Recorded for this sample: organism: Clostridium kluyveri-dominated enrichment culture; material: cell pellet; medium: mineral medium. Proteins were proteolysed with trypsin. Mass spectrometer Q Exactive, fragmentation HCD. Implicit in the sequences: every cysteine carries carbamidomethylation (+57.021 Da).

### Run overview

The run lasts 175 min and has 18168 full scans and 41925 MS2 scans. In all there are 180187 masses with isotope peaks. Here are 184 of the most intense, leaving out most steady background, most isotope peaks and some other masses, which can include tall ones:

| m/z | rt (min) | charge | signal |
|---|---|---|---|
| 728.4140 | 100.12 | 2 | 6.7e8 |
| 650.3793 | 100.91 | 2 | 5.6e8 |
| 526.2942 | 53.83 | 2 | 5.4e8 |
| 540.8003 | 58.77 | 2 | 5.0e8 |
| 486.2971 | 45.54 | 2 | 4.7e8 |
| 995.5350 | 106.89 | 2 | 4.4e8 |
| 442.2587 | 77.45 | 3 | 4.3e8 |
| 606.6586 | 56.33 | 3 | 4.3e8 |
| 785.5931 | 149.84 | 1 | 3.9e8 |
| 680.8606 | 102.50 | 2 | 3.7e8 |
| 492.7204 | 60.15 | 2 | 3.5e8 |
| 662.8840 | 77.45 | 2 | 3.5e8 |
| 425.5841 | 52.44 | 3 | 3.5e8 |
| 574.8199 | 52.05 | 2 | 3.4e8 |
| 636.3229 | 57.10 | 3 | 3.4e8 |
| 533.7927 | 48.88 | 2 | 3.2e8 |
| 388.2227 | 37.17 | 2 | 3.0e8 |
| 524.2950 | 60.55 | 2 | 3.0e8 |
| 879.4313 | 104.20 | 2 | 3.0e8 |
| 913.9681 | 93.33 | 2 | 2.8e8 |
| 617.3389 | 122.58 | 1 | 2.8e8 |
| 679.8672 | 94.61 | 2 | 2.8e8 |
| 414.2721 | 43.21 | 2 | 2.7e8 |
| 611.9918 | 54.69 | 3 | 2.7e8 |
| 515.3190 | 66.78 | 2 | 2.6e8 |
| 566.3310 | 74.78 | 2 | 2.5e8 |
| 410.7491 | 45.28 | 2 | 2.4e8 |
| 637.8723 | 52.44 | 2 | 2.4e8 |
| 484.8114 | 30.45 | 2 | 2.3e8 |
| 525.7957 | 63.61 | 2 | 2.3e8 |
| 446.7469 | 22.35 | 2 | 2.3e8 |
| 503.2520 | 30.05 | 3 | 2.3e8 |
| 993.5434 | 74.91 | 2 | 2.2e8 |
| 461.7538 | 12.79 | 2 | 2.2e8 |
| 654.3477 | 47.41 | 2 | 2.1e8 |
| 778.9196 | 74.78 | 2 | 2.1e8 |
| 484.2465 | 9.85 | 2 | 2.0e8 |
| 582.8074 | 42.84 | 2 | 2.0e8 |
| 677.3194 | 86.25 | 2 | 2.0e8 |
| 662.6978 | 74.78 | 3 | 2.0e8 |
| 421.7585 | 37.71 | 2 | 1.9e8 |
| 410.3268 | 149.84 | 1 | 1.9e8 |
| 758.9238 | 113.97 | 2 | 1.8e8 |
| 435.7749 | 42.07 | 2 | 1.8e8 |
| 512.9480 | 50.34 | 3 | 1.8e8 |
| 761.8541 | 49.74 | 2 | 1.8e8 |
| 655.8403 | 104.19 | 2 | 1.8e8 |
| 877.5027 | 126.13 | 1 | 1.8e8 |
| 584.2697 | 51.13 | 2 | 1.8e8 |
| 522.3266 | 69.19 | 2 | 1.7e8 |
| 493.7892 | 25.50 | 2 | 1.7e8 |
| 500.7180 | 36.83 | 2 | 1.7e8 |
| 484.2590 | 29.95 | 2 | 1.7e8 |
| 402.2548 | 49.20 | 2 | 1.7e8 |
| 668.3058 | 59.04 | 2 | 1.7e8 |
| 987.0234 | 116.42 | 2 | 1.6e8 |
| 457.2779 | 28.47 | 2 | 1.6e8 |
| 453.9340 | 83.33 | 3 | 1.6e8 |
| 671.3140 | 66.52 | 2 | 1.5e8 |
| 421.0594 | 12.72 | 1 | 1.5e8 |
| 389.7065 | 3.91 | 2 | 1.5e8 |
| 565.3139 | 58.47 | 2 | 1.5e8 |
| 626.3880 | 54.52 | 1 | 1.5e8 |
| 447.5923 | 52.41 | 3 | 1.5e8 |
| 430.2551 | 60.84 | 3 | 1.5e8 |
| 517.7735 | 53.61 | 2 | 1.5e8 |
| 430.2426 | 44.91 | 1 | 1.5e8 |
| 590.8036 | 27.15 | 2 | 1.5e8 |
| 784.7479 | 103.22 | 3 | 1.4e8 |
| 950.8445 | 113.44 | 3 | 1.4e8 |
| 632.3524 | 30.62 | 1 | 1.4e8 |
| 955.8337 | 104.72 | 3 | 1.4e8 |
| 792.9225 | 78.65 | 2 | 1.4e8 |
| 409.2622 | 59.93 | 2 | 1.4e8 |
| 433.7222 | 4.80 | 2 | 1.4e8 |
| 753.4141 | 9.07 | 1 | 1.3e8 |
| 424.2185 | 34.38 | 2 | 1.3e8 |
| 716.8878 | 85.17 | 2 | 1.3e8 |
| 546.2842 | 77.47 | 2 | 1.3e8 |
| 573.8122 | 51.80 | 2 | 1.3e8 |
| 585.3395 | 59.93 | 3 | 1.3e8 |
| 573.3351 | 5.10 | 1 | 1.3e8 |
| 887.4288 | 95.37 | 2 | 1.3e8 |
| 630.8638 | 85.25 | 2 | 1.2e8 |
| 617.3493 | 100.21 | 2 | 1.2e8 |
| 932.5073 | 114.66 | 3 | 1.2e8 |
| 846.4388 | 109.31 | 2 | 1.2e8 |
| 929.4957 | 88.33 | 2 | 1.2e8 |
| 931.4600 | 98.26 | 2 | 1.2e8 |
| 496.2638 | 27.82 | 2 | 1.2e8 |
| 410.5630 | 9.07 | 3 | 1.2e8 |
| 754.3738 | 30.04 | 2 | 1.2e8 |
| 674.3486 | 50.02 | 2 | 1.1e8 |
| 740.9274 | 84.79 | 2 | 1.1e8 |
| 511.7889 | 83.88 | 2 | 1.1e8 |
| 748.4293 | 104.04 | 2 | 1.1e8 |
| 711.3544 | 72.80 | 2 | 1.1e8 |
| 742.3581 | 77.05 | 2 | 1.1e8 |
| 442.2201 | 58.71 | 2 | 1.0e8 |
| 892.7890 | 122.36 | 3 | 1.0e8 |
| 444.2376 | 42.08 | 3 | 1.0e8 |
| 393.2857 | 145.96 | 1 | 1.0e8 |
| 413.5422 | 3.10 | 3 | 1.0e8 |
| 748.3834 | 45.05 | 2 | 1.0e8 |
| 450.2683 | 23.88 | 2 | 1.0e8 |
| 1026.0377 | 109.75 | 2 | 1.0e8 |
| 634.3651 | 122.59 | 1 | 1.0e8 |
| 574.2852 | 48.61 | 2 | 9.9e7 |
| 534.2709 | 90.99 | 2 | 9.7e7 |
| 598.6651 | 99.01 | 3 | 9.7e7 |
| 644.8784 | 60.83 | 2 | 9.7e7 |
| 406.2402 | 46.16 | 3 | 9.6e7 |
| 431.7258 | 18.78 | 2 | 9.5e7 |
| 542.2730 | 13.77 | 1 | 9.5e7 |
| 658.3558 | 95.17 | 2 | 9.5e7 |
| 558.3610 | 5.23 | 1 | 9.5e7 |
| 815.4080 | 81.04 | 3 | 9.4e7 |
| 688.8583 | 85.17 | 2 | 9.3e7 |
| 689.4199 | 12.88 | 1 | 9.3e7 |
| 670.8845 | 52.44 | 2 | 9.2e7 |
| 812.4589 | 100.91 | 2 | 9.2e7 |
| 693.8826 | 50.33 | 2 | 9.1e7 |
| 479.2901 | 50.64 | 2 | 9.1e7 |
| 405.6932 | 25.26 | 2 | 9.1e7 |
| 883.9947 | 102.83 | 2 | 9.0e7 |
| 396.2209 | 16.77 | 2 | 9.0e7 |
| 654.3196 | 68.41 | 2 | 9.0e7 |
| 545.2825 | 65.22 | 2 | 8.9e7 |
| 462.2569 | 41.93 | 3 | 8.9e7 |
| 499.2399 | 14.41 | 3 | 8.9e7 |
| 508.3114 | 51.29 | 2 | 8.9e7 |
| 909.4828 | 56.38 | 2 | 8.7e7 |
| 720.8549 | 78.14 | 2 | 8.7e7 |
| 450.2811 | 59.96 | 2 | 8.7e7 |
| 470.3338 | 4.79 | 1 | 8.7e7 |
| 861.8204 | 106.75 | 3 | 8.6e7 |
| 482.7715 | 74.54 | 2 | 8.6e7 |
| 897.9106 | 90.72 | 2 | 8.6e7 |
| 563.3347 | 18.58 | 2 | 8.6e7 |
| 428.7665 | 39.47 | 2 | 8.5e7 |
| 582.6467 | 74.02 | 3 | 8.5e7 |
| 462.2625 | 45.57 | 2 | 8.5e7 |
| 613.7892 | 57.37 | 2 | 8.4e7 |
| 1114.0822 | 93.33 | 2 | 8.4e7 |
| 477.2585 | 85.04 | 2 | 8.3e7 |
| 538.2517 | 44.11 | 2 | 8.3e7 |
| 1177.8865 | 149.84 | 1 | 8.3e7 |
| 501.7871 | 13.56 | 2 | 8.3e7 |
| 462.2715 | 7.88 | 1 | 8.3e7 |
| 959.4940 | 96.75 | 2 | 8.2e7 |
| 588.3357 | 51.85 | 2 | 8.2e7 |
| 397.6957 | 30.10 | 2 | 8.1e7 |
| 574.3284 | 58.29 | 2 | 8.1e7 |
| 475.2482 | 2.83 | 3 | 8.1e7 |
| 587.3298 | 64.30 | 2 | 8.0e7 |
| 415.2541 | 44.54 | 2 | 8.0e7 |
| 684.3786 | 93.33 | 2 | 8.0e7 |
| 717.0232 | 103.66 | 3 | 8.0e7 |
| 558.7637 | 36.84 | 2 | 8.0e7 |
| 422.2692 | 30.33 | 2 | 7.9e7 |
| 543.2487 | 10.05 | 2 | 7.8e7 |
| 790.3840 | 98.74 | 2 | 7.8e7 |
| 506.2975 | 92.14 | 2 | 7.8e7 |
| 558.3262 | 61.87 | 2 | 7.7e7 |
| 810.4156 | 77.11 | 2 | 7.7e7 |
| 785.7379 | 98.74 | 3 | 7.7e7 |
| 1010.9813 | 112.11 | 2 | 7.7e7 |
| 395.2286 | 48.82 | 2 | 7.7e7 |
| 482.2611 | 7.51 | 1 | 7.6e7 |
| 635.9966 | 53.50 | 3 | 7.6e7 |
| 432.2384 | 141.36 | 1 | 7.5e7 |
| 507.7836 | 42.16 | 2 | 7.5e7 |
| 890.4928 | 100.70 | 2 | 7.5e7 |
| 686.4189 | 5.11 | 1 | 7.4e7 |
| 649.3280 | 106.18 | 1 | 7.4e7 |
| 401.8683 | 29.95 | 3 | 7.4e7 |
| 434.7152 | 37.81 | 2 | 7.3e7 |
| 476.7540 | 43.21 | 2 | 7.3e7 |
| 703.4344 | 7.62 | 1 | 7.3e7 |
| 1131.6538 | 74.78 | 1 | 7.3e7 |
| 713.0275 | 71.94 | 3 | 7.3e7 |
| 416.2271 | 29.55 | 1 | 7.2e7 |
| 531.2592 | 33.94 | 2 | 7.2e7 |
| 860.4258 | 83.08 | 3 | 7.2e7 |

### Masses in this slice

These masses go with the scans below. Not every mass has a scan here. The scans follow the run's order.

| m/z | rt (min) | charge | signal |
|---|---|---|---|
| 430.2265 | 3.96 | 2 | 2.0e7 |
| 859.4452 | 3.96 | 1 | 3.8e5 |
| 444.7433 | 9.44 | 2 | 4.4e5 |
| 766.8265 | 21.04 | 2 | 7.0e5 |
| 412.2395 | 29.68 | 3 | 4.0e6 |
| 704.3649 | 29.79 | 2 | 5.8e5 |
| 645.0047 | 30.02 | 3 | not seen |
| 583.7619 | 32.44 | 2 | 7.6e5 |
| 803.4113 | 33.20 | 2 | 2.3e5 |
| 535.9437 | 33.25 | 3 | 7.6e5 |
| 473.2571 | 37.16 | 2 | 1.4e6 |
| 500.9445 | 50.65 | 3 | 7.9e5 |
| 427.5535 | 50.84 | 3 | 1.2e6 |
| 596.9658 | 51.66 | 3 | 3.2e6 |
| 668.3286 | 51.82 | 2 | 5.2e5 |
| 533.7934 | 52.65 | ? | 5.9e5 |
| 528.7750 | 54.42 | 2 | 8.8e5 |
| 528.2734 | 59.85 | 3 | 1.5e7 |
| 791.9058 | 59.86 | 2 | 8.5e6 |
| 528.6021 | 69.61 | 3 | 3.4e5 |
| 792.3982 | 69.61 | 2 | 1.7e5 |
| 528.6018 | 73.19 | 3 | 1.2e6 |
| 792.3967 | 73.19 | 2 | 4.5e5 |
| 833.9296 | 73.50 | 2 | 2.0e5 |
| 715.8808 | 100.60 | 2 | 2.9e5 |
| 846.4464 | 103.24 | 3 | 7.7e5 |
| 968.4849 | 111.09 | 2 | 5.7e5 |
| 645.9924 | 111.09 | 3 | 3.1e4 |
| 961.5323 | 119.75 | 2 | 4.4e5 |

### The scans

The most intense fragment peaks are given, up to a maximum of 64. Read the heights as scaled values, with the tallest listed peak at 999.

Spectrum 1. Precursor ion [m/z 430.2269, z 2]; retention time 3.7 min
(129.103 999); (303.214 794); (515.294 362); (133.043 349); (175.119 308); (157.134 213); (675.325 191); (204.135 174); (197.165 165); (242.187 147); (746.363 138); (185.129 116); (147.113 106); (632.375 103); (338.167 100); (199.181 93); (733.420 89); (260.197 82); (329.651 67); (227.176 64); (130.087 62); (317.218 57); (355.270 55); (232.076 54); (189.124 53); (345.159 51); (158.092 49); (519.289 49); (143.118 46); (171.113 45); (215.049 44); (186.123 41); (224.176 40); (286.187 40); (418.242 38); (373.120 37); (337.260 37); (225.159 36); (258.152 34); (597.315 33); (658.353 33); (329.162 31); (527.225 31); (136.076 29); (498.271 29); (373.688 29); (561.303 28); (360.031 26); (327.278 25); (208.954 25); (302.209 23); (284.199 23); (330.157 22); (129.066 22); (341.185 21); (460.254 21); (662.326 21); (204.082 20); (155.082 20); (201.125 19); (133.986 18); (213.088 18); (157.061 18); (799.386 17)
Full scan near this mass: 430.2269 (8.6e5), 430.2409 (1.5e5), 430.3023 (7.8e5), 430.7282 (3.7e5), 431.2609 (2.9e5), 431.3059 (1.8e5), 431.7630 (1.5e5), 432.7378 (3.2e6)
Peak identities: 133.043 (immonium C(cam)), 157.134 (a2), 158.092 (y1-NH3), 175.119 (y1), 185.129 (b2), 204.082 (internal AC-CO), 213.088 (internal PD), 232.076 (internal AC), 258.152 (y4²⁺), 286.187 (y2-NH3), 303.214 (y2), 329.162 (y5-H2O²⁺), 329.651 (y5-NH3²⁺), 338.167 (y5²⁺), 341.185 (internal PDK), 345.159 (b3), 373.120 (internal CPD), 373.688 (y6²⁺), 418.242 (y3), 498.271 (y4-NH3), 515.294 (y4), 675.325 (y5), 746.363 (y6)
Proposed sequence: LACPDKR
Estimated probability: 0.99
Lower-ranked matches: none in contention

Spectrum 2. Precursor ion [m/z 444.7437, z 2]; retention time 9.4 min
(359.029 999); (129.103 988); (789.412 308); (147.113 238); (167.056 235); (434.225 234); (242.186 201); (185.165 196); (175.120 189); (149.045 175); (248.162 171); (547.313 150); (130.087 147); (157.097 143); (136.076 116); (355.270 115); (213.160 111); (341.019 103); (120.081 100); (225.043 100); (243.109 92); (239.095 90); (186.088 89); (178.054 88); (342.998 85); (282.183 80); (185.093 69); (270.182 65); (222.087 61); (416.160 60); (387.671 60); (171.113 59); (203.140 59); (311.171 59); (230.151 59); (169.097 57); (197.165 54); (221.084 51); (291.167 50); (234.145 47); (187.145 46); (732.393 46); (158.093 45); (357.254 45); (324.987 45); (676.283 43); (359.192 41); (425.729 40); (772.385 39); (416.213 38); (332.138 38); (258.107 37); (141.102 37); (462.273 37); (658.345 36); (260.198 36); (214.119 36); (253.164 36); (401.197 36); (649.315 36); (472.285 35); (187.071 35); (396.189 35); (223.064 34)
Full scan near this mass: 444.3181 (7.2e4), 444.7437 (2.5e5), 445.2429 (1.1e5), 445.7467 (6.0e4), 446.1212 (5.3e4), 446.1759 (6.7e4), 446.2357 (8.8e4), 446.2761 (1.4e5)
Peak identities: 129.103 (a2), 130.087 (y1-NH3), 147.113 (y1), 157.097 (b2), 214.119 (b3), 230.151 (y2-H2O), 243.109 (internal GGQ), 248.162 (y2), 359.192 (y3-H2O), 416.213 (y4-H2O), 434.225 (y4), 547.313 (y5), 658.345 (y6-NH3), 732.393 (y7), 772.385 (y8-NH3), 789.412 (y8)
Proposed sequence: VGGQLGETK
Estimated probability: 0.98
Lower-ranked matches: none in contention

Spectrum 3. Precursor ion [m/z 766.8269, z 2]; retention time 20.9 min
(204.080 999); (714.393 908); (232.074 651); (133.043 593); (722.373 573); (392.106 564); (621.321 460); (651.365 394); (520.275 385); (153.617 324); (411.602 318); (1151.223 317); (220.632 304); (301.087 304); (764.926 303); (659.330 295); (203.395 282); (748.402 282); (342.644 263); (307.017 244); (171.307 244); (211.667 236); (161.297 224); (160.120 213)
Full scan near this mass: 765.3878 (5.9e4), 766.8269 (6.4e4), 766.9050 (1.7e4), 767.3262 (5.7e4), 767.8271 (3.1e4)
Peak identities: 133.043 (a1), 204.080 (a2), 232.074 (b2), 392.106 (b3), 520.275 (y5), 621.321 (y6), 722.373 (y7)
Proposed sequence: CACGNTFTTGSTQK
Estimated probability: 0.90
Lower-ranked matches: none in contention

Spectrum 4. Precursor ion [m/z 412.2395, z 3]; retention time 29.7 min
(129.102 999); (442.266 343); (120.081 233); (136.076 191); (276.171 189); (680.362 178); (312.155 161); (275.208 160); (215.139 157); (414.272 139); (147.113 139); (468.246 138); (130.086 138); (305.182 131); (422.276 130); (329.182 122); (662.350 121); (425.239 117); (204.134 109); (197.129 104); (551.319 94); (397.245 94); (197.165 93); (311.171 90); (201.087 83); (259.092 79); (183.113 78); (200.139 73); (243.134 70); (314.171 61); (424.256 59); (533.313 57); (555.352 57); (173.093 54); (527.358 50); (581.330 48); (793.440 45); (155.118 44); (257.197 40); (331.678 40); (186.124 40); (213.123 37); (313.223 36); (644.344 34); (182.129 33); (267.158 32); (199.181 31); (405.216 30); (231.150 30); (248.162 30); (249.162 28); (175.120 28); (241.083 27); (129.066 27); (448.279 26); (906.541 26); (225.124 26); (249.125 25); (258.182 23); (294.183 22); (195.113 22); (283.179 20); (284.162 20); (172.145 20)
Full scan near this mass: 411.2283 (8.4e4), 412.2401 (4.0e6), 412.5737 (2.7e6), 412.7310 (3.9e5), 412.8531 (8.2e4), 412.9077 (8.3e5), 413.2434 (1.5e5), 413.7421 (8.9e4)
Peak identities: 120.081 (immonium F), 129.102 (y1-H2O), 130.086 (y1-NH3), 147.113 (y1), 172.145 (a2), 182.129 (b2-H2O), 183.113 (b2-NH3), 200.139 (b2), 213.123 (b4-NH3²⁺), 267.158 (y4-H2O²⁺), 311.171 (b3-H2O), 312.155 (b3-NH3), 314.171 (internal AEL), 329.182 (b3), 405.216 (y3-H2O), 414.272 (a4), 424.256 (b4-H2O), 425.239 (b4-NH3), 442.266 (b4), 533.313 (y4-H2O), 551.319 (y4), 793.440 (y6)
Proposed sequence: KAELEIKFEK
Estimated probability: 0.55
Lower-ranked matches: KAEELIKFEK (confidence 0.20); LEKALFTPSTK (confidence 0.10)

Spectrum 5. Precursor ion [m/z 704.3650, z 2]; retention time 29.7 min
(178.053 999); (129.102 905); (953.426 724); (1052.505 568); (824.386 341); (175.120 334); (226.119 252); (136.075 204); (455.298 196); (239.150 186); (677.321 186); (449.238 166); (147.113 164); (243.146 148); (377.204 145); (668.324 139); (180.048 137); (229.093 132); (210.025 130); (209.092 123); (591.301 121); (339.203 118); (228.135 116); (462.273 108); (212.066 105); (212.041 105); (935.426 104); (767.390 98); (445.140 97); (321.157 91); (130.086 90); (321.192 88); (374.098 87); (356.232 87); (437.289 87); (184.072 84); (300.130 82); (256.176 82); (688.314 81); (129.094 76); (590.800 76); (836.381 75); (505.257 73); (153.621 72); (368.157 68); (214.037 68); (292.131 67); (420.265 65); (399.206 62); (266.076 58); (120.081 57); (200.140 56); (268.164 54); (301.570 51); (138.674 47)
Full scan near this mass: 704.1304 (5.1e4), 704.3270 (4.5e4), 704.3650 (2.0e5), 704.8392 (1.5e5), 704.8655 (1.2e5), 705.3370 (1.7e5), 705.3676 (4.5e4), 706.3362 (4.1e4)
Peak identities: 120.081 (immonium F), 175.120 (y1), 200.140 (a2), 228.135 (b2), 339.203 (b3-NH3), 356.232 (b3), 437.289 (b4-H2O), 455.298 (b4), 590.800 (y10²⁺), 677.321 (y6), 824.386 (y7), 935.426 (y8-H2O), 953.426 (y8), 1052.505 (y9)
Proposed sequence: LNKVEFGTENTR
Estimated probability: 0.99
Lower-ranked matches: none in contention
Likely co-fragmented peptide: NNADQVVYQTEK [z=2] - 147.113 (y1), 229.093 (b2), 300.130 (b3), 377.204 (y3), 668.324 (y5), 767.390 (y6)

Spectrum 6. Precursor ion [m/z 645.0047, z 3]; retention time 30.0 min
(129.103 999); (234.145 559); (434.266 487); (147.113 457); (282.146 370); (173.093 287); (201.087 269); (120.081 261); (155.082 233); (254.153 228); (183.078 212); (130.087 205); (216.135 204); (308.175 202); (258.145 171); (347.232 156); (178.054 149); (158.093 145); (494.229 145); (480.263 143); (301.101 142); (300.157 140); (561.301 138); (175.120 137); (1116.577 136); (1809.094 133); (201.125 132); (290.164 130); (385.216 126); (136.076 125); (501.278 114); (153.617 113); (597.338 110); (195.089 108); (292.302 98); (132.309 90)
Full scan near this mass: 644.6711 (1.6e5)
Peak identities: nothing assigned
Proposed sequence: unknown

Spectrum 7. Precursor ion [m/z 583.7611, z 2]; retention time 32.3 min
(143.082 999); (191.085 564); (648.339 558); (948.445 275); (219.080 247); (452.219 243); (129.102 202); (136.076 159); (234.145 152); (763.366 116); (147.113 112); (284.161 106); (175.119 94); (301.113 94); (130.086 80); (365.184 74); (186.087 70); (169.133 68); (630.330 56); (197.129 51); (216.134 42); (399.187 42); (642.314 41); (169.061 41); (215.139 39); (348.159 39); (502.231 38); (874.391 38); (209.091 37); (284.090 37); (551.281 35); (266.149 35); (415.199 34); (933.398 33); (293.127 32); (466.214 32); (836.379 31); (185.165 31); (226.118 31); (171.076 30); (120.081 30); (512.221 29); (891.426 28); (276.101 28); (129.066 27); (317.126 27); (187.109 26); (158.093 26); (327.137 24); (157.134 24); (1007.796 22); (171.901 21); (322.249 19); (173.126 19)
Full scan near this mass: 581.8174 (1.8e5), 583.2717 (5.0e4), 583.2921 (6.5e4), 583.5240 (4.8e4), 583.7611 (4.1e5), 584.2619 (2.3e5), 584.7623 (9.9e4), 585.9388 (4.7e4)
Peak identities: 129.102 (y1-H2O), 130.086 (y1-NH3), 147.113 (y1), 158.093 (internal GQ-CO), 169.133 (internal PV-CO), 186.087 (internal GQ), 187.109 (internal VS), 191.085 (a2), 197.129 (internal PV), 216.134 (y2-H2O), 219.080 (b2), 234.145 (y2), 266.149 (internal PVS-H2O), 276.101 (b3), 284.161 (internal PVS), 301.113 (internal GQD), 317.126 (internal MGQ), 348.159 (y3-NH3), 365.184 (y3), 399.187 (internal DPVS), 415.199 (internal PVSM), 452.219 (y4), 466.214 (y9-NH3²⁺), 502.231 (internal PVSMS), 551.281 (y5), 630.330 (y6-H2O), 648.339 (y6), 763.366 (y7), 874.391 (y8-NH3), 891.426 (y8), 948.445 (y9)
Proposed sequence: SMGQDPVSMSK
Estimated probability: 0.99
Lower-ranked matches: none in contention

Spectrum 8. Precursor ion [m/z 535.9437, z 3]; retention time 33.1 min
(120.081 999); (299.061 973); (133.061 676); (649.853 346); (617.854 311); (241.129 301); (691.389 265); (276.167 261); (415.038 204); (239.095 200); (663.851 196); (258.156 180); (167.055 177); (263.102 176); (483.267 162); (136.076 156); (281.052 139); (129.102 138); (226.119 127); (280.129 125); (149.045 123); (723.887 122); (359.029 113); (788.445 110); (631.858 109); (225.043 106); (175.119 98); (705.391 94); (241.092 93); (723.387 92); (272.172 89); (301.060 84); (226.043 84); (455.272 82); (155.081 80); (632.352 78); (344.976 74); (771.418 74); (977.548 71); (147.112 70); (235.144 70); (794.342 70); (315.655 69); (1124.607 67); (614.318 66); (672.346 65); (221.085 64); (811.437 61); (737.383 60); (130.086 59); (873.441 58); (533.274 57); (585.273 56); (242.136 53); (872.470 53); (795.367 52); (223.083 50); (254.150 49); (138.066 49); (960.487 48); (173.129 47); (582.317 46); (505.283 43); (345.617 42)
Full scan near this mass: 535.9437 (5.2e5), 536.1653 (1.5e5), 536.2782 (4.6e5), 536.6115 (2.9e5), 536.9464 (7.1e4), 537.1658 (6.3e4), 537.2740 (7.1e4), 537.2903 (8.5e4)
Peak identities: 120.081 (immonium F), 133.061 (y1), 241.129 (b2-NH3), 242.136 (b4²⁺), 254.150 (internal PGV), 258.156 (b2), 263.102 (y2-NH3), 280.129 (y2), 315.655 (b5²⁺), 455.272 (a4), 483.267 (b4), 533.274 (y5), 614.318 (b11²⁺), 663.851 (b12²⁺), 672.346 (y6-NH3), 737.383 (b13²⁺), 771.418 (y7-NH3), 788.445 (y7), 872.470 (y8-NH3)
Proposed sequence: TRPQM(ox)STVRPGVFN
Estimated probability: 0.99
Lower-ranked matches: none in contention

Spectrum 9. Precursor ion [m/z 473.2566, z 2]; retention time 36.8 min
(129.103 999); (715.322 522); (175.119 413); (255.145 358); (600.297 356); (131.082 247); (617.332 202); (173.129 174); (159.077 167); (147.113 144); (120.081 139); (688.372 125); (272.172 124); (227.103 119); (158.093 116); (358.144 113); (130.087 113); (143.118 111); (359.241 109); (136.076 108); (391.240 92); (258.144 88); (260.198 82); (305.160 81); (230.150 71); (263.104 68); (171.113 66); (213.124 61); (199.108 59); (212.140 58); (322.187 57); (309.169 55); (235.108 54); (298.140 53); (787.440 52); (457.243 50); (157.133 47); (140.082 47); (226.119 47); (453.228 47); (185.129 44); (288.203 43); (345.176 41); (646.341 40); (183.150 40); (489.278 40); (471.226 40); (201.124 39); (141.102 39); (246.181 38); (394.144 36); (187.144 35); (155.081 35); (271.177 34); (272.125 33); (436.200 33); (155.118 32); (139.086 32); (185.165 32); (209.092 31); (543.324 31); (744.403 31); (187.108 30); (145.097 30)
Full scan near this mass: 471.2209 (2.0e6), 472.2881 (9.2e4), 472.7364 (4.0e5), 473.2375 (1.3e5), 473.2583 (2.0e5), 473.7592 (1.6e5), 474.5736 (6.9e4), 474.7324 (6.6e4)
Peak identities: 129.103 (y1-H2O), 130.087 (y1-NH3), 131.082 (a2), 147.113 (y1), 159.077 (b2), 230.150 (a3), 258.144 (b3), 260.198 (y2), 298.140 (internal APE), 309.169 (y5²⁺), 358.144 (internal PEM), 391.240 (y3), 471.226 (internal PEML), 617.332 (y5), 688.372 (y6), 787.440 (y7)
Proposed sequence: SAVAPEMLK
Estimated probability: 0.99
Lower-ranked matches: none in contention

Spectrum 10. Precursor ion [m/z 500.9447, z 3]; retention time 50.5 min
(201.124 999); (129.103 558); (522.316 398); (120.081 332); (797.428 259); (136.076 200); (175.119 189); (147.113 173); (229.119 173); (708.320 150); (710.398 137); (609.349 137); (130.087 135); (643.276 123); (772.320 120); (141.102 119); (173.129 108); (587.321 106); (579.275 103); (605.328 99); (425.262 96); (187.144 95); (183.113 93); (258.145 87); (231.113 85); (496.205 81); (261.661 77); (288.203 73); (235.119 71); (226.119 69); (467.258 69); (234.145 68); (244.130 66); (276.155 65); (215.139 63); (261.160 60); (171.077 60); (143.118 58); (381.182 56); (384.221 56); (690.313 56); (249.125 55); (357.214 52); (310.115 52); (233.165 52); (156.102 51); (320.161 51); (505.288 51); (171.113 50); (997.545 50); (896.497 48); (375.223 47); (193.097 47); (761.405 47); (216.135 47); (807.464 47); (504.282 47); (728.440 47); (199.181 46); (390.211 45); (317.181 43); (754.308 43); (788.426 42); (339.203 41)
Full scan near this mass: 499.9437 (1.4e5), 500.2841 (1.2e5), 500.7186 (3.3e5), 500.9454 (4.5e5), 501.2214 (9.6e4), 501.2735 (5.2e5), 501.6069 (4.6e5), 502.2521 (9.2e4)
Peak identities: 120.081 (immonium F), 175.119 (y1), 216.135 (a2), 226.119 (b2-H2O), 244.130 (b2), 261.661 (y4²⁺), 288.203 (y2), 339.203 (b3-H2O), 357.214 (b3), 390.211 (y7-H2O²⁺), 425.262 (y3), 504.282 (b4), 505.288 (y4-NH3), 522.316 (y4), 587.321 (b5-H2O), 605.328 (b5), 609.349 (y5), 710.398 (y6), 797.428 (y7), 896.497 (y8), 997.545 (y9)
Proposed sequence: KDIFTVSTSPHIR
Estimated probability: 0.99
Lower-ranked matches: none in contention

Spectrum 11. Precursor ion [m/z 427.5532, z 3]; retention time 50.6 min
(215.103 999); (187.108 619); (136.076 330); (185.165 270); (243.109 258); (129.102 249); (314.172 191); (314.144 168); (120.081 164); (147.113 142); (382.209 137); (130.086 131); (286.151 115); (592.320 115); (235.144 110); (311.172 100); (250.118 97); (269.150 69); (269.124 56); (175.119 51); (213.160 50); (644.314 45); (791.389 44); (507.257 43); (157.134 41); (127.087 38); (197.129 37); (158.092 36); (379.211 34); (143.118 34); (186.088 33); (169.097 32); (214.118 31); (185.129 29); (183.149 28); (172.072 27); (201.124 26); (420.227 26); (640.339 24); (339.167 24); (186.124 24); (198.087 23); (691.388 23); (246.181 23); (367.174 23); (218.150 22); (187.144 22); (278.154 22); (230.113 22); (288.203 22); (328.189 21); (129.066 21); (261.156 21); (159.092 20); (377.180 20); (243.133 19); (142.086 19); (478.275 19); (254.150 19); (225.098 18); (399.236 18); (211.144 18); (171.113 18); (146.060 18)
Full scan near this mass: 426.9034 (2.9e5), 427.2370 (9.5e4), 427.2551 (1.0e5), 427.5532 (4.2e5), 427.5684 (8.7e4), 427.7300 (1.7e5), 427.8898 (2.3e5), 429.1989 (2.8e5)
Peak identities: 120.081 (immonium F), 129.102 (y1-H2O), 130.086 (y1-NH3), 136.076 (immonium Y), 147.113 (y1), 185.165 (a2), 213.160 (b2), 230.113 (internal SAA), 278.154 (y2), 367.174 (internal HSAA), 377.180 (internal VNY), 420.227 (y4), 507.257 (y5), 644.314 (y6), 791.389 (y7)
Proposed sequence: LVNYFHSAAMK
Estimated probability: 0.99
Lower-ranked matches: none in contention

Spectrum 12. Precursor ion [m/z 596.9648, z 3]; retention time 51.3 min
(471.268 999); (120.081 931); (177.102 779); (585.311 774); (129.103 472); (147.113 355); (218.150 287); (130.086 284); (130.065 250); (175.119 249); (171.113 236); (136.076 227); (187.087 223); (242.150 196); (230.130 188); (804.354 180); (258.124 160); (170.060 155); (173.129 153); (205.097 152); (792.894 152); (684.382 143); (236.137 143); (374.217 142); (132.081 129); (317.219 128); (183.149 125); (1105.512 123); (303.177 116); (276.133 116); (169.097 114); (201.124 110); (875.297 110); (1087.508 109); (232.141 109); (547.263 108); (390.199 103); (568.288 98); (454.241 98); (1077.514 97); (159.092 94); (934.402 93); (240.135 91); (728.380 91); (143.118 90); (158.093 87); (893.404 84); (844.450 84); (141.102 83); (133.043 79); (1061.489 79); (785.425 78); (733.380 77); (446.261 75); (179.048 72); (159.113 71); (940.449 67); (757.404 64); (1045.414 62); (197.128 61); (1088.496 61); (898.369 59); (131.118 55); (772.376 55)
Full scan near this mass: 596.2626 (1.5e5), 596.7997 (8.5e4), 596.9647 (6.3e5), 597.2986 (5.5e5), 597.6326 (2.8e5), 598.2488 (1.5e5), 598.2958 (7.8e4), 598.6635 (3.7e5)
Peak identities: 120.081 (immonium F), 133.043 (immonium C(cam)), 141.102 (internal PA-CO), 158.093 (y1-NH3), 169.097 (internal PA), 173.129 (internal LS-CO), 175.119 (y1), 177.102 (a2), 187.087 (b2-H2O), 201.124 (internal LS), 205.097 (b2), 232.141 (y2), 236.137 (y5²⁺), 240.135 (internal PAA), 303.177 (y3), 374.217 (y4), 454.241 (y5-NH3), 471.268 (y5), 547.263 (b5), 568.288 (y6-NH3), 585.311 (y6), 684.382 (y7), 728.380 (y14²⁺), 757.404 (b7), 785.425 (y8), 792.894 (y15²⁺), 1077.514 (a10), 1087.508 (b10-H2O), 1088.496 (b10-NH3), 1105.512 (b10)
Proposed sequence: GFEGRPLSCTVNPAAGR
Estimated probability: 0.99
Lower-ranked matches: none in contention

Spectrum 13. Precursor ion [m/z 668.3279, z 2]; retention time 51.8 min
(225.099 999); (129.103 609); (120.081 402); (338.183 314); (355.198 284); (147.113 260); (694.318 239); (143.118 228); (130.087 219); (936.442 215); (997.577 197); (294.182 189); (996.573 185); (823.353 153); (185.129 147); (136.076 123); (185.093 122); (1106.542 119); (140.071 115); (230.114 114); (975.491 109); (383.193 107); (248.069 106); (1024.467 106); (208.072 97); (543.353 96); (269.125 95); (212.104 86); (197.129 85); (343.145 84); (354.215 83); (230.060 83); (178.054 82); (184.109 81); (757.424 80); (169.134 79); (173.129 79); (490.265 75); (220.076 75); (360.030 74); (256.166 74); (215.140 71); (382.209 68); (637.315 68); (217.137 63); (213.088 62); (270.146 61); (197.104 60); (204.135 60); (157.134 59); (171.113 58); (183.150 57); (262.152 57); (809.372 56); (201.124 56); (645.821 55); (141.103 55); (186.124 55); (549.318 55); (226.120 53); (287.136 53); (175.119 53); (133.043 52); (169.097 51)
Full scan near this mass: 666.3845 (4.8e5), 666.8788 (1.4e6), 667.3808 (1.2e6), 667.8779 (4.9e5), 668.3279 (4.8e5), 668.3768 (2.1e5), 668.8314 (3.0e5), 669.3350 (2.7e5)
Peak identities: 120.081 (immonium F), 129.103 (y1-H2O), 130.087 (y1-NH3), 147.113 (y1), 212.104 (b2-H2O), 213.088 (b2-NH3), 230.114 (b2), 269.125 (b3-H2O), 287.136 (b3), 294.182 (y2), 382.209 (b4-H2O), 383.193 (b4-NH3), 694.318 (y6), 823.353 (y7), 936.442 (y8), 1024.467 (b10-H2O), 1106.542 (y10)
Proposed sequence: QTGILEGNNDFK
Estimated probability: 0.90
Lower-ranked matches: none in contention

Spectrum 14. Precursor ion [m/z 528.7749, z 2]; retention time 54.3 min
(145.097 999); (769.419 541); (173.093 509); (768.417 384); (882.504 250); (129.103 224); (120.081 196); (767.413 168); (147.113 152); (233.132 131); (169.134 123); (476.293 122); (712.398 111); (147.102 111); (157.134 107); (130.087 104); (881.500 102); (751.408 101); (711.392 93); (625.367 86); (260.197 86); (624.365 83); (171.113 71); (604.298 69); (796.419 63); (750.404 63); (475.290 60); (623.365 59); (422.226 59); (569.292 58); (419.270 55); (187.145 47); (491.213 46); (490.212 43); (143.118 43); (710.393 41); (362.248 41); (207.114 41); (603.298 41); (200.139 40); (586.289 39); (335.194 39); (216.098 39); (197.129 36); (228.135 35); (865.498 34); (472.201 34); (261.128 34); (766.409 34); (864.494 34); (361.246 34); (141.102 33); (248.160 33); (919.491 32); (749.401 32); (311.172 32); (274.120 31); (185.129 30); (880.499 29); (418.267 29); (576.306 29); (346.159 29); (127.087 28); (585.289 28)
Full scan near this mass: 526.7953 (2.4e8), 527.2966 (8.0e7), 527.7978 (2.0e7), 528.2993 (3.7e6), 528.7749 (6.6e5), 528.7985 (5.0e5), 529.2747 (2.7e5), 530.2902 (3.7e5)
Peak identities: 120.081 (immonium F), 129.103 (y1-H2O), 130.087 (y1-NH3), 147.113 (y1), 197.129 (b2-CH4SO), 233.132 (a2), 248.160 (y2), 261.128 (b2), 311.172 (b3-CH4SO), 335.194 (y3), 422.226 (y4), 569.292 (y5), 796.419 (y7)
Proposed sequence: M(ox)INLFSSTK
Estimated probability: 0.90
Lower-ranked matches: none in contention

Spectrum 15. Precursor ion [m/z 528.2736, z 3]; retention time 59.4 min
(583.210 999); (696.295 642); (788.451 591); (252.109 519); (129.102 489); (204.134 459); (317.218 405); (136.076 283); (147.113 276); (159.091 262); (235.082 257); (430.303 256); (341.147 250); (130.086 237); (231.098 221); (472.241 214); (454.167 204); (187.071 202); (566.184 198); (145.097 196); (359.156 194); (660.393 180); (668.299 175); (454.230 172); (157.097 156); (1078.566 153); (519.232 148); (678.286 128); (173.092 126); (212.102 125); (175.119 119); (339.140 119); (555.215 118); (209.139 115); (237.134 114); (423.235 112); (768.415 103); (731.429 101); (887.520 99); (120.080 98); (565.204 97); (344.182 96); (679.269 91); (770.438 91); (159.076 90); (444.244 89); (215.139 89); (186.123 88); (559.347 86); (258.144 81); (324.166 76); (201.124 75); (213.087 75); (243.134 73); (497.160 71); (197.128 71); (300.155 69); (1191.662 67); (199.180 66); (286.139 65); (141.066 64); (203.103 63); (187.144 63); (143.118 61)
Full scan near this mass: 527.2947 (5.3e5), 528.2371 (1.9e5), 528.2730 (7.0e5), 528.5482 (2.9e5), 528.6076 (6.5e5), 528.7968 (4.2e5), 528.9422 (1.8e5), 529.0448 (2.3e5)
Peak identities: 129.102 (y1-H2O), 130.086 (y1-NH3), 145.097 (internal AT-CO), 147.113 (y1), 157.097 (internal VG), 173.092 (internal AT), 186.123 (y2-H2O), 203.103 (internal TE-CO), 204.134 (y2), 213.087 (internal TE-H2O), 215.139 (internal EI-CO), 231.098 (internal TE), 235.082 (b2-NH3), 243.134 (internal EI), 252.109 (b2), 317.218 (y3), 339.140 (b3), 344.182 (internal TEI), 359.156 (internal GATE), 430.303 (y4), 454.167 (b4), 555.215 (a5), 559.347 (y5), 565.204 (b5-H2O), 566.184 (b5-NH3), 583.210 (b5), 660.393 (y6), 668.299 (a6), 678.286 (b6-H2O), 679.269 (b6-NH3), 696.295 (b6), 731.429 (y7), 770.438 (y8-H2O), 788.451 (y8), 887.520 (y9)
Proposed sequence: NHSDEIVGATEIIGK
Estimated probability: 0.99
Lower-ranked matches: none in contention

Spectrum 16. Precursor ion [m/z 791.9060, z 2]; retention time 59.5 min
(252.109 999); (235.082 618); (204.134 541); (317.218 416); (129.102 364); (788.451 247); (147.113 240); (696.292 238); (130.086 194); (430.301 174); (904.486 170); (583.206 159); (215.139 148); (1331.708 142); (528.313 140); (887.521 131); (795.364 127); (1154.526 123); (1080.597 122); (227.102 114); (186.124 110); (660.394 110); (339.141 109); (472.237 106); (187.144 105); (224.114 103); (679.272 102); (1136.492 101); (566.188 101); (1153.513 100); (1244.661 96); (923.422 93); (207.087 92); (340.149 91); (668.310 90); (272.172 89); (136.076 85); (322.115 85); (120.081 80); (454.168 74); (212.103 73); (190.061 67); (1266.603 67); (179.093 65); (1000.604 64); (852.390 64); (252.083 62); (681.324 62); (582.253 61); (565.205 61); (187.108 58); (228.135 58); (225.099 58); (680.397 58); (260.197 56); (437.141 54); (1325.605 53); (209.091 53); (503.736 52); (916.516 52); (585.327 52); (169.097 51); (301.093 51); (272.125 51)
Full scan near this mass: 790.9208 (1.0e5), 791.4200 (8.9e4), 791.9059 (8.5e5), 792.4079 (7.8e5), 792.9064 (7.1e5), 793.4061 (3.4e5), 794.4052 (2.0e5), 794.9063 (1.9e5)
Same neutral mass as scan 15, at another charge and at about the same time. Recurring here: scan 15's b6, y1, y2, y3, y4, y6, y8 and y9.
Peak identities: 129.102 (y1-H2O), 130.086 (y1-NH3), 147.113 (y1), 186.124 (y2-H2O), 187.108 (y2-NH3), 204.134 (y2), 207.087 (internal HS-H2O), 224.114 (a2), 225.099 (internal HS), 228.135 (internal VGA), 235.082 (b2-NH3), 252.109 (b2), 317.218 (y3), 322.115 (b3-NH3), 339.141 (b3), 430.301 (y4), 437.141 (b4-NH3), 454.168 (b4), 503.736 (b10-H2O²⁺), 565.205 (b5-H2O), 566.188 (b5-NH3), 583.206 (b5), 660.394 (y6), 679.272 (b6-NH3), 696.292 (b6), 788.451 (y8), 795.364 (b7), 852.390 (b8), 887.521 (y9), 923.422 (b9), 1000.604 (y10), 1136.492 (b11-NH3), 1153.513 (b11), 1154.526 (b11+i), 1266.603 (b12), 1331.708 (y13)
Proposed sequence: NHSDEIVGATEIIGK
Estimated probability: 0.99
Lower-ranked matches: none in contention

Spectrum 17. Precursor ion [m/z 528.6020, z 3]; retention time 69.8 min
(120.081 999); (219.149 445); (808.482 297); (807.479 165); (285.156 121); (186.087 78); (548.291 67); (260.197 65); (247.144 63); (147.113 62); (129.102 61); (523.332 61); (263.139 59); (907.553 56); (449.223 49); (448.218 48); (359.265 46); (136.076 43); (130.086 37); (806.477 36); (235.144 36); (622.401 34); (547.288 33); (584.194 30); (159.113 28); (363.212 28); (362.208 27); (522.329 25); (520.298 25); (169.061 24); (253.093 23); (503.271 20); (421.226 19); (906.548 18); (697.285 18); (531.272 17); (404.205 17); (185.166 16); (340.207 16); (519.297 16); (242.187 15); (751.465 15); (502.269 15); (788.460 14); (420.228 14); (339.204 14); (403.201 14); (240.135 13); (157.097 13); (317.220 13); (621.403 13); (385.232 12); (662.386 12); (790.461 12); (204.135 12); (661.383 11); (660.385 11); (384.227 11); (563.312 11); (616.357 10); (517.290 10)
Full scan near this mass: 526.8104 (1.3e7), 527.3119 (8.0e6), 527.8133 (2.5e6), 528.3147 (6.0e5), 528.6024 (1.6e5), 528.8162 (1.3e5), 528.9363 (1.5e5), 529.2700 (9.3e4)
Against scan 15, the neutral mass is about 0.99 Da heavier. The peaks in common include that scan's y1, y2, y3, y6 and y8. Moved by the same mass: scan 15's b2 to 253.093, b5 to 584.194, b6 to 697.285.
Peak identities: 129.102 (y1-H2O), 130.086 (y1-NH3), 147.113 (y1), 159.113 (y3²⁺), 204.135 (y2), 253.093 (b2), 317.220 (y3), 584.194 (b5), 660.385 (y6), 697.285 (b6), 788.460 (y8)
Proposed sequence: N(deam)HSDEIVGATEIIGK
Estimated probability: 0.85
Lower-ranked matches: none in contention

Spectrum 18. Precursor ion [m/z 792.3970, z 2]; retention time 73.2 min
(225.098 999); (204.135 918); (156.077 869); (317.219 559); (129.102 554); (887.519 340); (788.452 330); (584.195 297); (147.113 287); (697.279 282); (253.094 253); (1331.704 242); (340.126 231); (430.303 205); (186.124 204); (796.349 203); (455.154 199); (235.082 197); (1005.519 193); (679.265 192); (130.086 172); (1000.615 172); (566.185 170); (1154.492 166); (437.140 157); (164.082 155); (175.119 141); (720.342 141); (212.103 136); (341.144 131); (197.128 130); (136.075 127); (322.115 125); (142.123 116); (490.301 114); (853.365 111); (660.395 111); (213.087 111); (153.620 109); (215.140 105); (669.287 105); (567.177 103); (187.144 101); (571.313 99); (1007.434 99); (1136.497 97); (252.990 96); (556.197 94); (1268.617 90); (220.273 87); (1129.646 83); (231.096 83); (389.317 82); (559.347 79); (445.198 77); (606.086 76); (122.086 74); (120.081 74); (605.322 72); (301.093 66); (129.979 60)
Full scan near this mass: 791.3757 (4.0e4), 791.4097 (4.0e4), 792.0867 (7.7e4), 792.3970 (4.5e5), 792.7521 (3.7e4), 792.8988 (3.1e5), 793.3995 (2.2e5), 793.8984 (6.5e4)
The same neutral mass as scan 17, at another charge, but 3 min later. Shared peaks include that scan's b2, b5, b6, y1, y2, y3, y6 and y8.
Peak identities: 129.102 (y1-H2O), 130.086 (y1-NH3), 147.113 (y1), 186.124 (y2-H2O), 204.135 (y2), 213.087 (internal TE-H2O), 225.098 (a2), 231.096 (internal TE), 235.082 (b2-H2O), 253.094 (b2), 317.219 (y3), 322.115 (b3-H2O), 340.126 (b3), 430.303 (y4), 437.140 (b4-H2O), 455.154 (b4), 556.197 (a5), 559.347 (y5), 566.185 (b5-H2O), 584.195 (b5), 660.395 (y6), 669.287 (a6), 679.265 (b6-H2O), 697.279 (b6), 788.452 (y8), 796.349 (b7), 853.365 (b8), 887.519 (y9), 1000.615 (y10), 1007.434 (b10-H2O), 1129.646 (y11), 1136.497 (b11-H2O), 1154.492 (b11), 1331.704 (y13)
Proposed sequence: N(deam)HSDEIVGATEIIGK
Estimated probability: 0.99
Lower-ranked matches: none in contention

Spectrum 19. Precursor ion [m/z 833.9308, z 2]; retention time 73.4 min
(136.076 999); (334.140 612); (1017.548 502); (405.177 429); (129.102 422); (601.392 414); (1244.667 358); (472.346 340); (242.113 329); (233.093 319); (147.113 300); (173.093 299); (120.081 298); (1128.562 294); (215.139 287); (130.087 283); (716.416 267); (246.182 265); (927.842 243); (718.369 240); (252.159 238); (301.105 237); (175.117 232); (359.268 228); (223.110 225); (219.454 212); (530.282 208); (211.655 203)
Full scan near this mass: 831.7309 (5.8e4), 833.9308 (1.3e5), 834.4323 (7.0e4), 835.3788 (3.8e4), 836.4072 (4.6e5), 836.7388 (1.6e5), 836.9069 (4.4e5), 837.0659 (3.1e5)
Peak identities: 129.102 (y1-H2O), 130.087 (y1-NH3), 136.076 (immonium Y), 147.113 (y1), 173.093 (internal TA), 223.110 (a2), 233.093 (b2-H2O), 246.182 (y2), 334.140 (b3-H2O), 359.268 (y3), 405.177 (b4-H2O), 472.346 (y4), 601.392 (y5), 716.416 (y6), 1017.548 (y9), 1128.562 (y10-NH3), 1244.667 (y11)
Proposed sequence: YSTAVQSVDN(deam)ELLVK
Estimated probability: 0.98
Lower-ranked matches: none in contention

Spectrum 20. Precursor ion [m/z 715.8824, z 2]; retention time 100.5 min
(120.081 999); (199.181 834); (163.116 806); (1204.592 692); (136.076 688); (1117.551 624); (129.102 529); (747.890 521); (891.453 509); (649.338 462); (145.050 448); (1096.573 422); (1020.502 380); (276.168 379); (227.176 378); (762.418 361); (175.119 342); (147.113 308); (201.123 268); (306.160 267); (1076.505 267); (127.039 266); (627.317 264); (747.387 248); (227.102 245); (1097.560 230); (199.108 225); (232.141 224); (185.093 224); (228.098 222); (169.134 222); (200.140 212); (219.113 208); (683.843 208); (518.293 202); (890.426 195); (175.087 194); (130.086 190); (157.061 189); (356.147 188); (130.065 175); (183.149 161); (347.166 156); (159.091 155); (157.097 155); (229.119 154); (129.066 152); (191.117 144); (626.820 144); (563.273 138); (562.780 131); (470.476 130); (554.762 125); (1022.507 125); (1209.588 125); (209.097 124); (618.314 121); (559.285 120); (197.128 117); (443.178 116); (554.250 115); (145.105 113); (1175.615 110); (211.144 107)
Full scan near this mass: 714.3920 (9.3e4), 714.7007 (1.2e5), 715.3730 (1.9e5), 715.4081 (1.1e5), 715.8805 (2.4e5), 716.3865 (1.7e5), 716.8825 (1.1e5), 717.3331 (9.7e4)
Peak identities: 175.119 (y1), 199.181 (a2), 227.176 (b2), 276.168 (y2), 356.147 (internal PEE), 443.178 (internal SPEE), 518.293 (y4), 559.285 (y9²⁺), 649.338 (y5), 762.418 (y6), 891.453 (y7), 1020.502 (y8), 1117.551 (y9), 1204.592 (y10)
Proposed sequence: ILSPEEIMLETR
Estimated probability: 0.99
Lower-ranked matches: none in contention

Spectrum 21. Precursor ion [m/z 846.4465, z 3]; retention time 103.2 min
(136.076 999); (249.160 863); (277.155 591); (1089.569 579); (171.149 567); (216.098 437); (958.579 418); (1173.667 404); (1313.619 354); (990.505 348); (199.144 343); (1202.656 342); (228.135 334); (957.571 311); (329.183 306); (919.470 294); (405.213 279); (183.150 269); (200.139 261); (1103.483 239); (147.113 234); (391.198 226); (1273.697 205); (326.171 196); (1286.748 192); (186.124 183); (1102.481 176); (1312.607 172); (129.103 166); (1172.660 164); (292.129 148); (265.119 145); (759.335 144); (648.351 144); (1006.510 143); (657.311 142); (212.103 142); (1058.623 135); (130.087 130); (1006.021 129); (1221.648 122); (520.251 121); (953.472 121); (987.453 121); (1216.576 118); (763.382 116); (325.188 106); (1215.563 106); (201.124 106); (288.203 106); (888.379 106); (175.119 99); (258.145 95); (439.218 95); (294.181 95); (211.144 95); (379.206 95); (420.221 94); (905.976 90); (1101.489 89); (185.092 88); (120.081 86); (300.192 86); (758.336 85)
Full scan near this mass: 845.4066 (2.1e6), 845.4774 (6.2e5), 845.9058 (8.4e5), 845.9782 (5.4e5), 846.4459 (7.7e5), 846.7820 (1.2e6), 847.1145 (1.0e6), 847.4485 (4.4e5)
Peak identities: 129.103 (y1-H2O), 130.087 (y1-NH3), 136.076 (immonium Y), 147.113 (y1), 171.149 (a2), 199.144 (b2), 228.135 (internal VAG), 300.192 (b3), 329.183 (internal TNL), 520.251 (y4), 648.351 (y5), 763.382 (y6), 905.976 (y17²⁺), 919.470 (y8), 990.505 (y9), 1006.021 (y19²⁺), 1089.569 (y10), 1202.656 (y11), 1273.697 (y12)
Proposed sequence: VVTNLAESYSSLAIVAGVDKNCVK
Estimated probability: 0.99
Lower-ranked matches: none in contention

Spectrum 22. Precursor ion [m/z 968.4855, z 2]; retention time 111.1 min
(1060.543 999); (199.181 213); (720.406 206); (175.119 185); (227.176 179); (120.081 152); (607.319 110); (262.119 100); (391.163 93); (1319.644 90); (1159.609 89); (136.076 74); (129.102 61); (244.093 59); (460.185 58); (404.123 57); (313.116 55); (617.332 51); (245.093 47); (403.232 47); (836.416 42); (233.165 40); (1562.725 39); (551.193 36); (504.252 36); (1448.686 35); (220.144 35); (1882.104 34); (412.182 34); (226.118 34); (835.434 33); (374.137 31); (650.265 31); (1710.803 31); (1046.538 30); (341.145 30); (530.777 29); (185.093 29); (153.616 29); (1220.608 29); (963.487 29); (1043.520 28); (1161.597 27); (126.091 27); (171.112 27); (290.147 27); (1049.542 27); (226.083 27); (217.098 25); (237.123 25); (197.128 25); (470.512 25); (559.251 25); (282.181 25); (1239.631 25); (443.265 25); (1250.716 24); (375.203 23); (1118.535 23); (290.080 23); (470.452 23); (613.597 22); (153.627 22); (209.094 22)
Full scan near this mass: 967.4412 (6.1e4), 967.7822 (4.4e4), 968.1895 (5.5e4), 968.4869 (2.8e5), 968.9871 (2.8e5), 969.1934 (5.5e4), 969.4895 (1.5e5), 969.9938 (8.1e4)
Peak identities: 120.081 (immonium F), 171.112 (internal LG), 175.119 (y1), 197.128 (internal VP), 199.181 (a2), 226.083 (internal NE-H2O), 226.118 (internal PQ), 227.176 (b2), 244.093 (internal NE), 262.119 (internal FN), 290.080 (internal EC), 290.147 (y2), 341.145 (internal PQD), 375.203 (internal IFN), 391.163 (internal FNE), 403.232 (y3), 404.123 (internal NEC), 530.777 (y9²⁺), 551.193 (internal FNEC), 607.319 (y5), 617.332 (b5), 720.406 (y6), 835.434 (y7), 963.487 (y8), 1043.520 (y9-NH3), 1060.543 (y9), 1159.609 (y10), 1319.644 (y11), 1448.686 (y12), 1562.725 (y13)
Proposed sequence: IIFNECVPQDLGFIDR
Estimated probability: 0.99
Lower-ranked matches: none in contention

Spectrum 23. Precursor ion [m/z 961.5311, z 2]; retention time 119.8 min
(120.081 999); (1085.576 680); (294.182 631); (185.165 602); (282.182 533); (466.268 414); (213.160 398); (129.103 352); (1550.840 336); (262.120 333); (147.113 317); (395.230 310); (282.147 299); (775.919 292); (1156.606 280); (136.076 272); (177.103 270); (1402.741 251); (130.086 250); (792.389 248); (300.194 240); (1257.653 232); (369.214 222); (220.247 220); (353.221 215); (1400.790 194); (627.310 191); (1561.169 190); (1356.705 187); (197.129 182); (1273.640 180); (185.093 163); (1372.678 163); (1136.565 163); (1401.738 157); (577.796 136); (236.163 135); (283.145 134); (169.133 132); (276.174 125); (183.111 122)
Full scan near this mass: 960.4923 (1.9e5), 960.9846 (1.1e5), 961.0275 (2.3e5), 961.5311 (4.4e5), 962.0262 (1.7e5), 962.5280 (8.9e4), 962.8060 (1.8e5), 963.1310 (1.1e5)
Peak identities: 120.081 (immonium F), 129.103 (y1-H2O), 130.086 (y1-NH3), 147.113 (y1), 185.093 (internal PS), 185.165 (a2), 213.160 (b2), 282.147 (internal PPS), 282.182 (b3-H2O), 294.182 (y2), 300.194 (b3), 353.221 (b4-H2O), 369.214 (internal ISAP), 395.230 (internal PPSL), 466.268 (internal PPSLA), 627.310 (y5), 775.919 (y14²⁺), 1085.576 (y9), 1156.606 (y10), 1356.705 (y12), 1550.840 (y14)
Proposed sequence: VISAPPSLAPTFLAFDFK selected as M+1
Estimated probability: 0.99
Lower-ranked matches: none in contention

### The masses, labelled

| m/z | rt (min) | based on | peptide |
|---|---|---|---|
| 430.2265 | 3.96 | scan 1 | LACPDKR |
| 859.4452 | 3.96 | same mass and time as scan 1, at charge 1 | LACPDKR |
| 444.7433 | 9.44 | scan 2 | VGGQLGETK |
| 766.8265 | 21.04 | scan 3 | CACGNTFTTGSTQK |
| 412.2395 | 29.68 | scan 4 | KAELEIKFEK (uncertain) |
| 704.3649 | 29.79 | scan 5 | LNKVEFGTENTR |
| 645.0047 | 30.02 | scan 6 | not assigned |
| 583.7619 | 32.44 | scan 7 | SMGQDPVSMSK |
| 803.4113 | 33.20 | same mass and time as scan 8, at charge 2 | TRPQM(ox)STVRPGVFN |
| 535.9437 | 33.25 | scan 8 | TRPQM(ox)STVRPGVFN |
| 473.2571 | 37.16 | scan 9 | SAVAPEMLK |
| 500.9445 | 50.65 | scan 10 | KDIFTVSTSPHIR |
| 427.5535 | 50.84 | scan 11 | LVNYFHSAAMK |
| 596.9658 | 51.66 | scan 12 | GFEGRPLSCTVNPAAGR |
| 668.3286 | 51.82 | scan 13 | QTGILEGNNDFK |
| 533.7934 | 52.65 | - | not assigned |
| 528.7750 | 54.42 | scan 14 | M(ox)INLFSSTK |
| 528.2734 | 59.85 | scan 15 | NHSDEIVGATEIIGK |
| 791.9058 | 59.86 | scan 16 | NHSDEIVGATEIIGK |
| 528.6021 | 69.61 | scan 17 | N(deam)HSDEIVGATEIIGK |
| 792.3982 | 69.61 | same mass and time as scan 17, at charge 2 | N(deam)HSDEIVGATEIIGK |
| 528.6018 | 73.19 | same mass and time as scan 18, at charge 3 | N(deam)HSDEIVGATEIIGK |
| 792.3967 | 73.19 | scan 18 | N(deam)HSDEIVGATEIIGK |
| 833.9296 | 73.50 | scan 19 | YSTAVQSVDN(deam)ELLVK |
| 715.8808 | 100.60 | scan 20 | ILSPEEIMLETR |
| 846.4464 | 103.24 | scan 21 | VVTNLAESYSSLAIVAGVDKNCVK |
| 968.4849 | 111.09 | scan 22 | IIFNECVPQDLGFIDR |
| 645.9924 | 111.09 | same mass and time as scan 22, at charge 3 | IIFNECVPQDLGFIDR |
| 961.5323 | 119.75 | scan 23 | VISAPPSLAPTFLAFDFK selected as M+1 |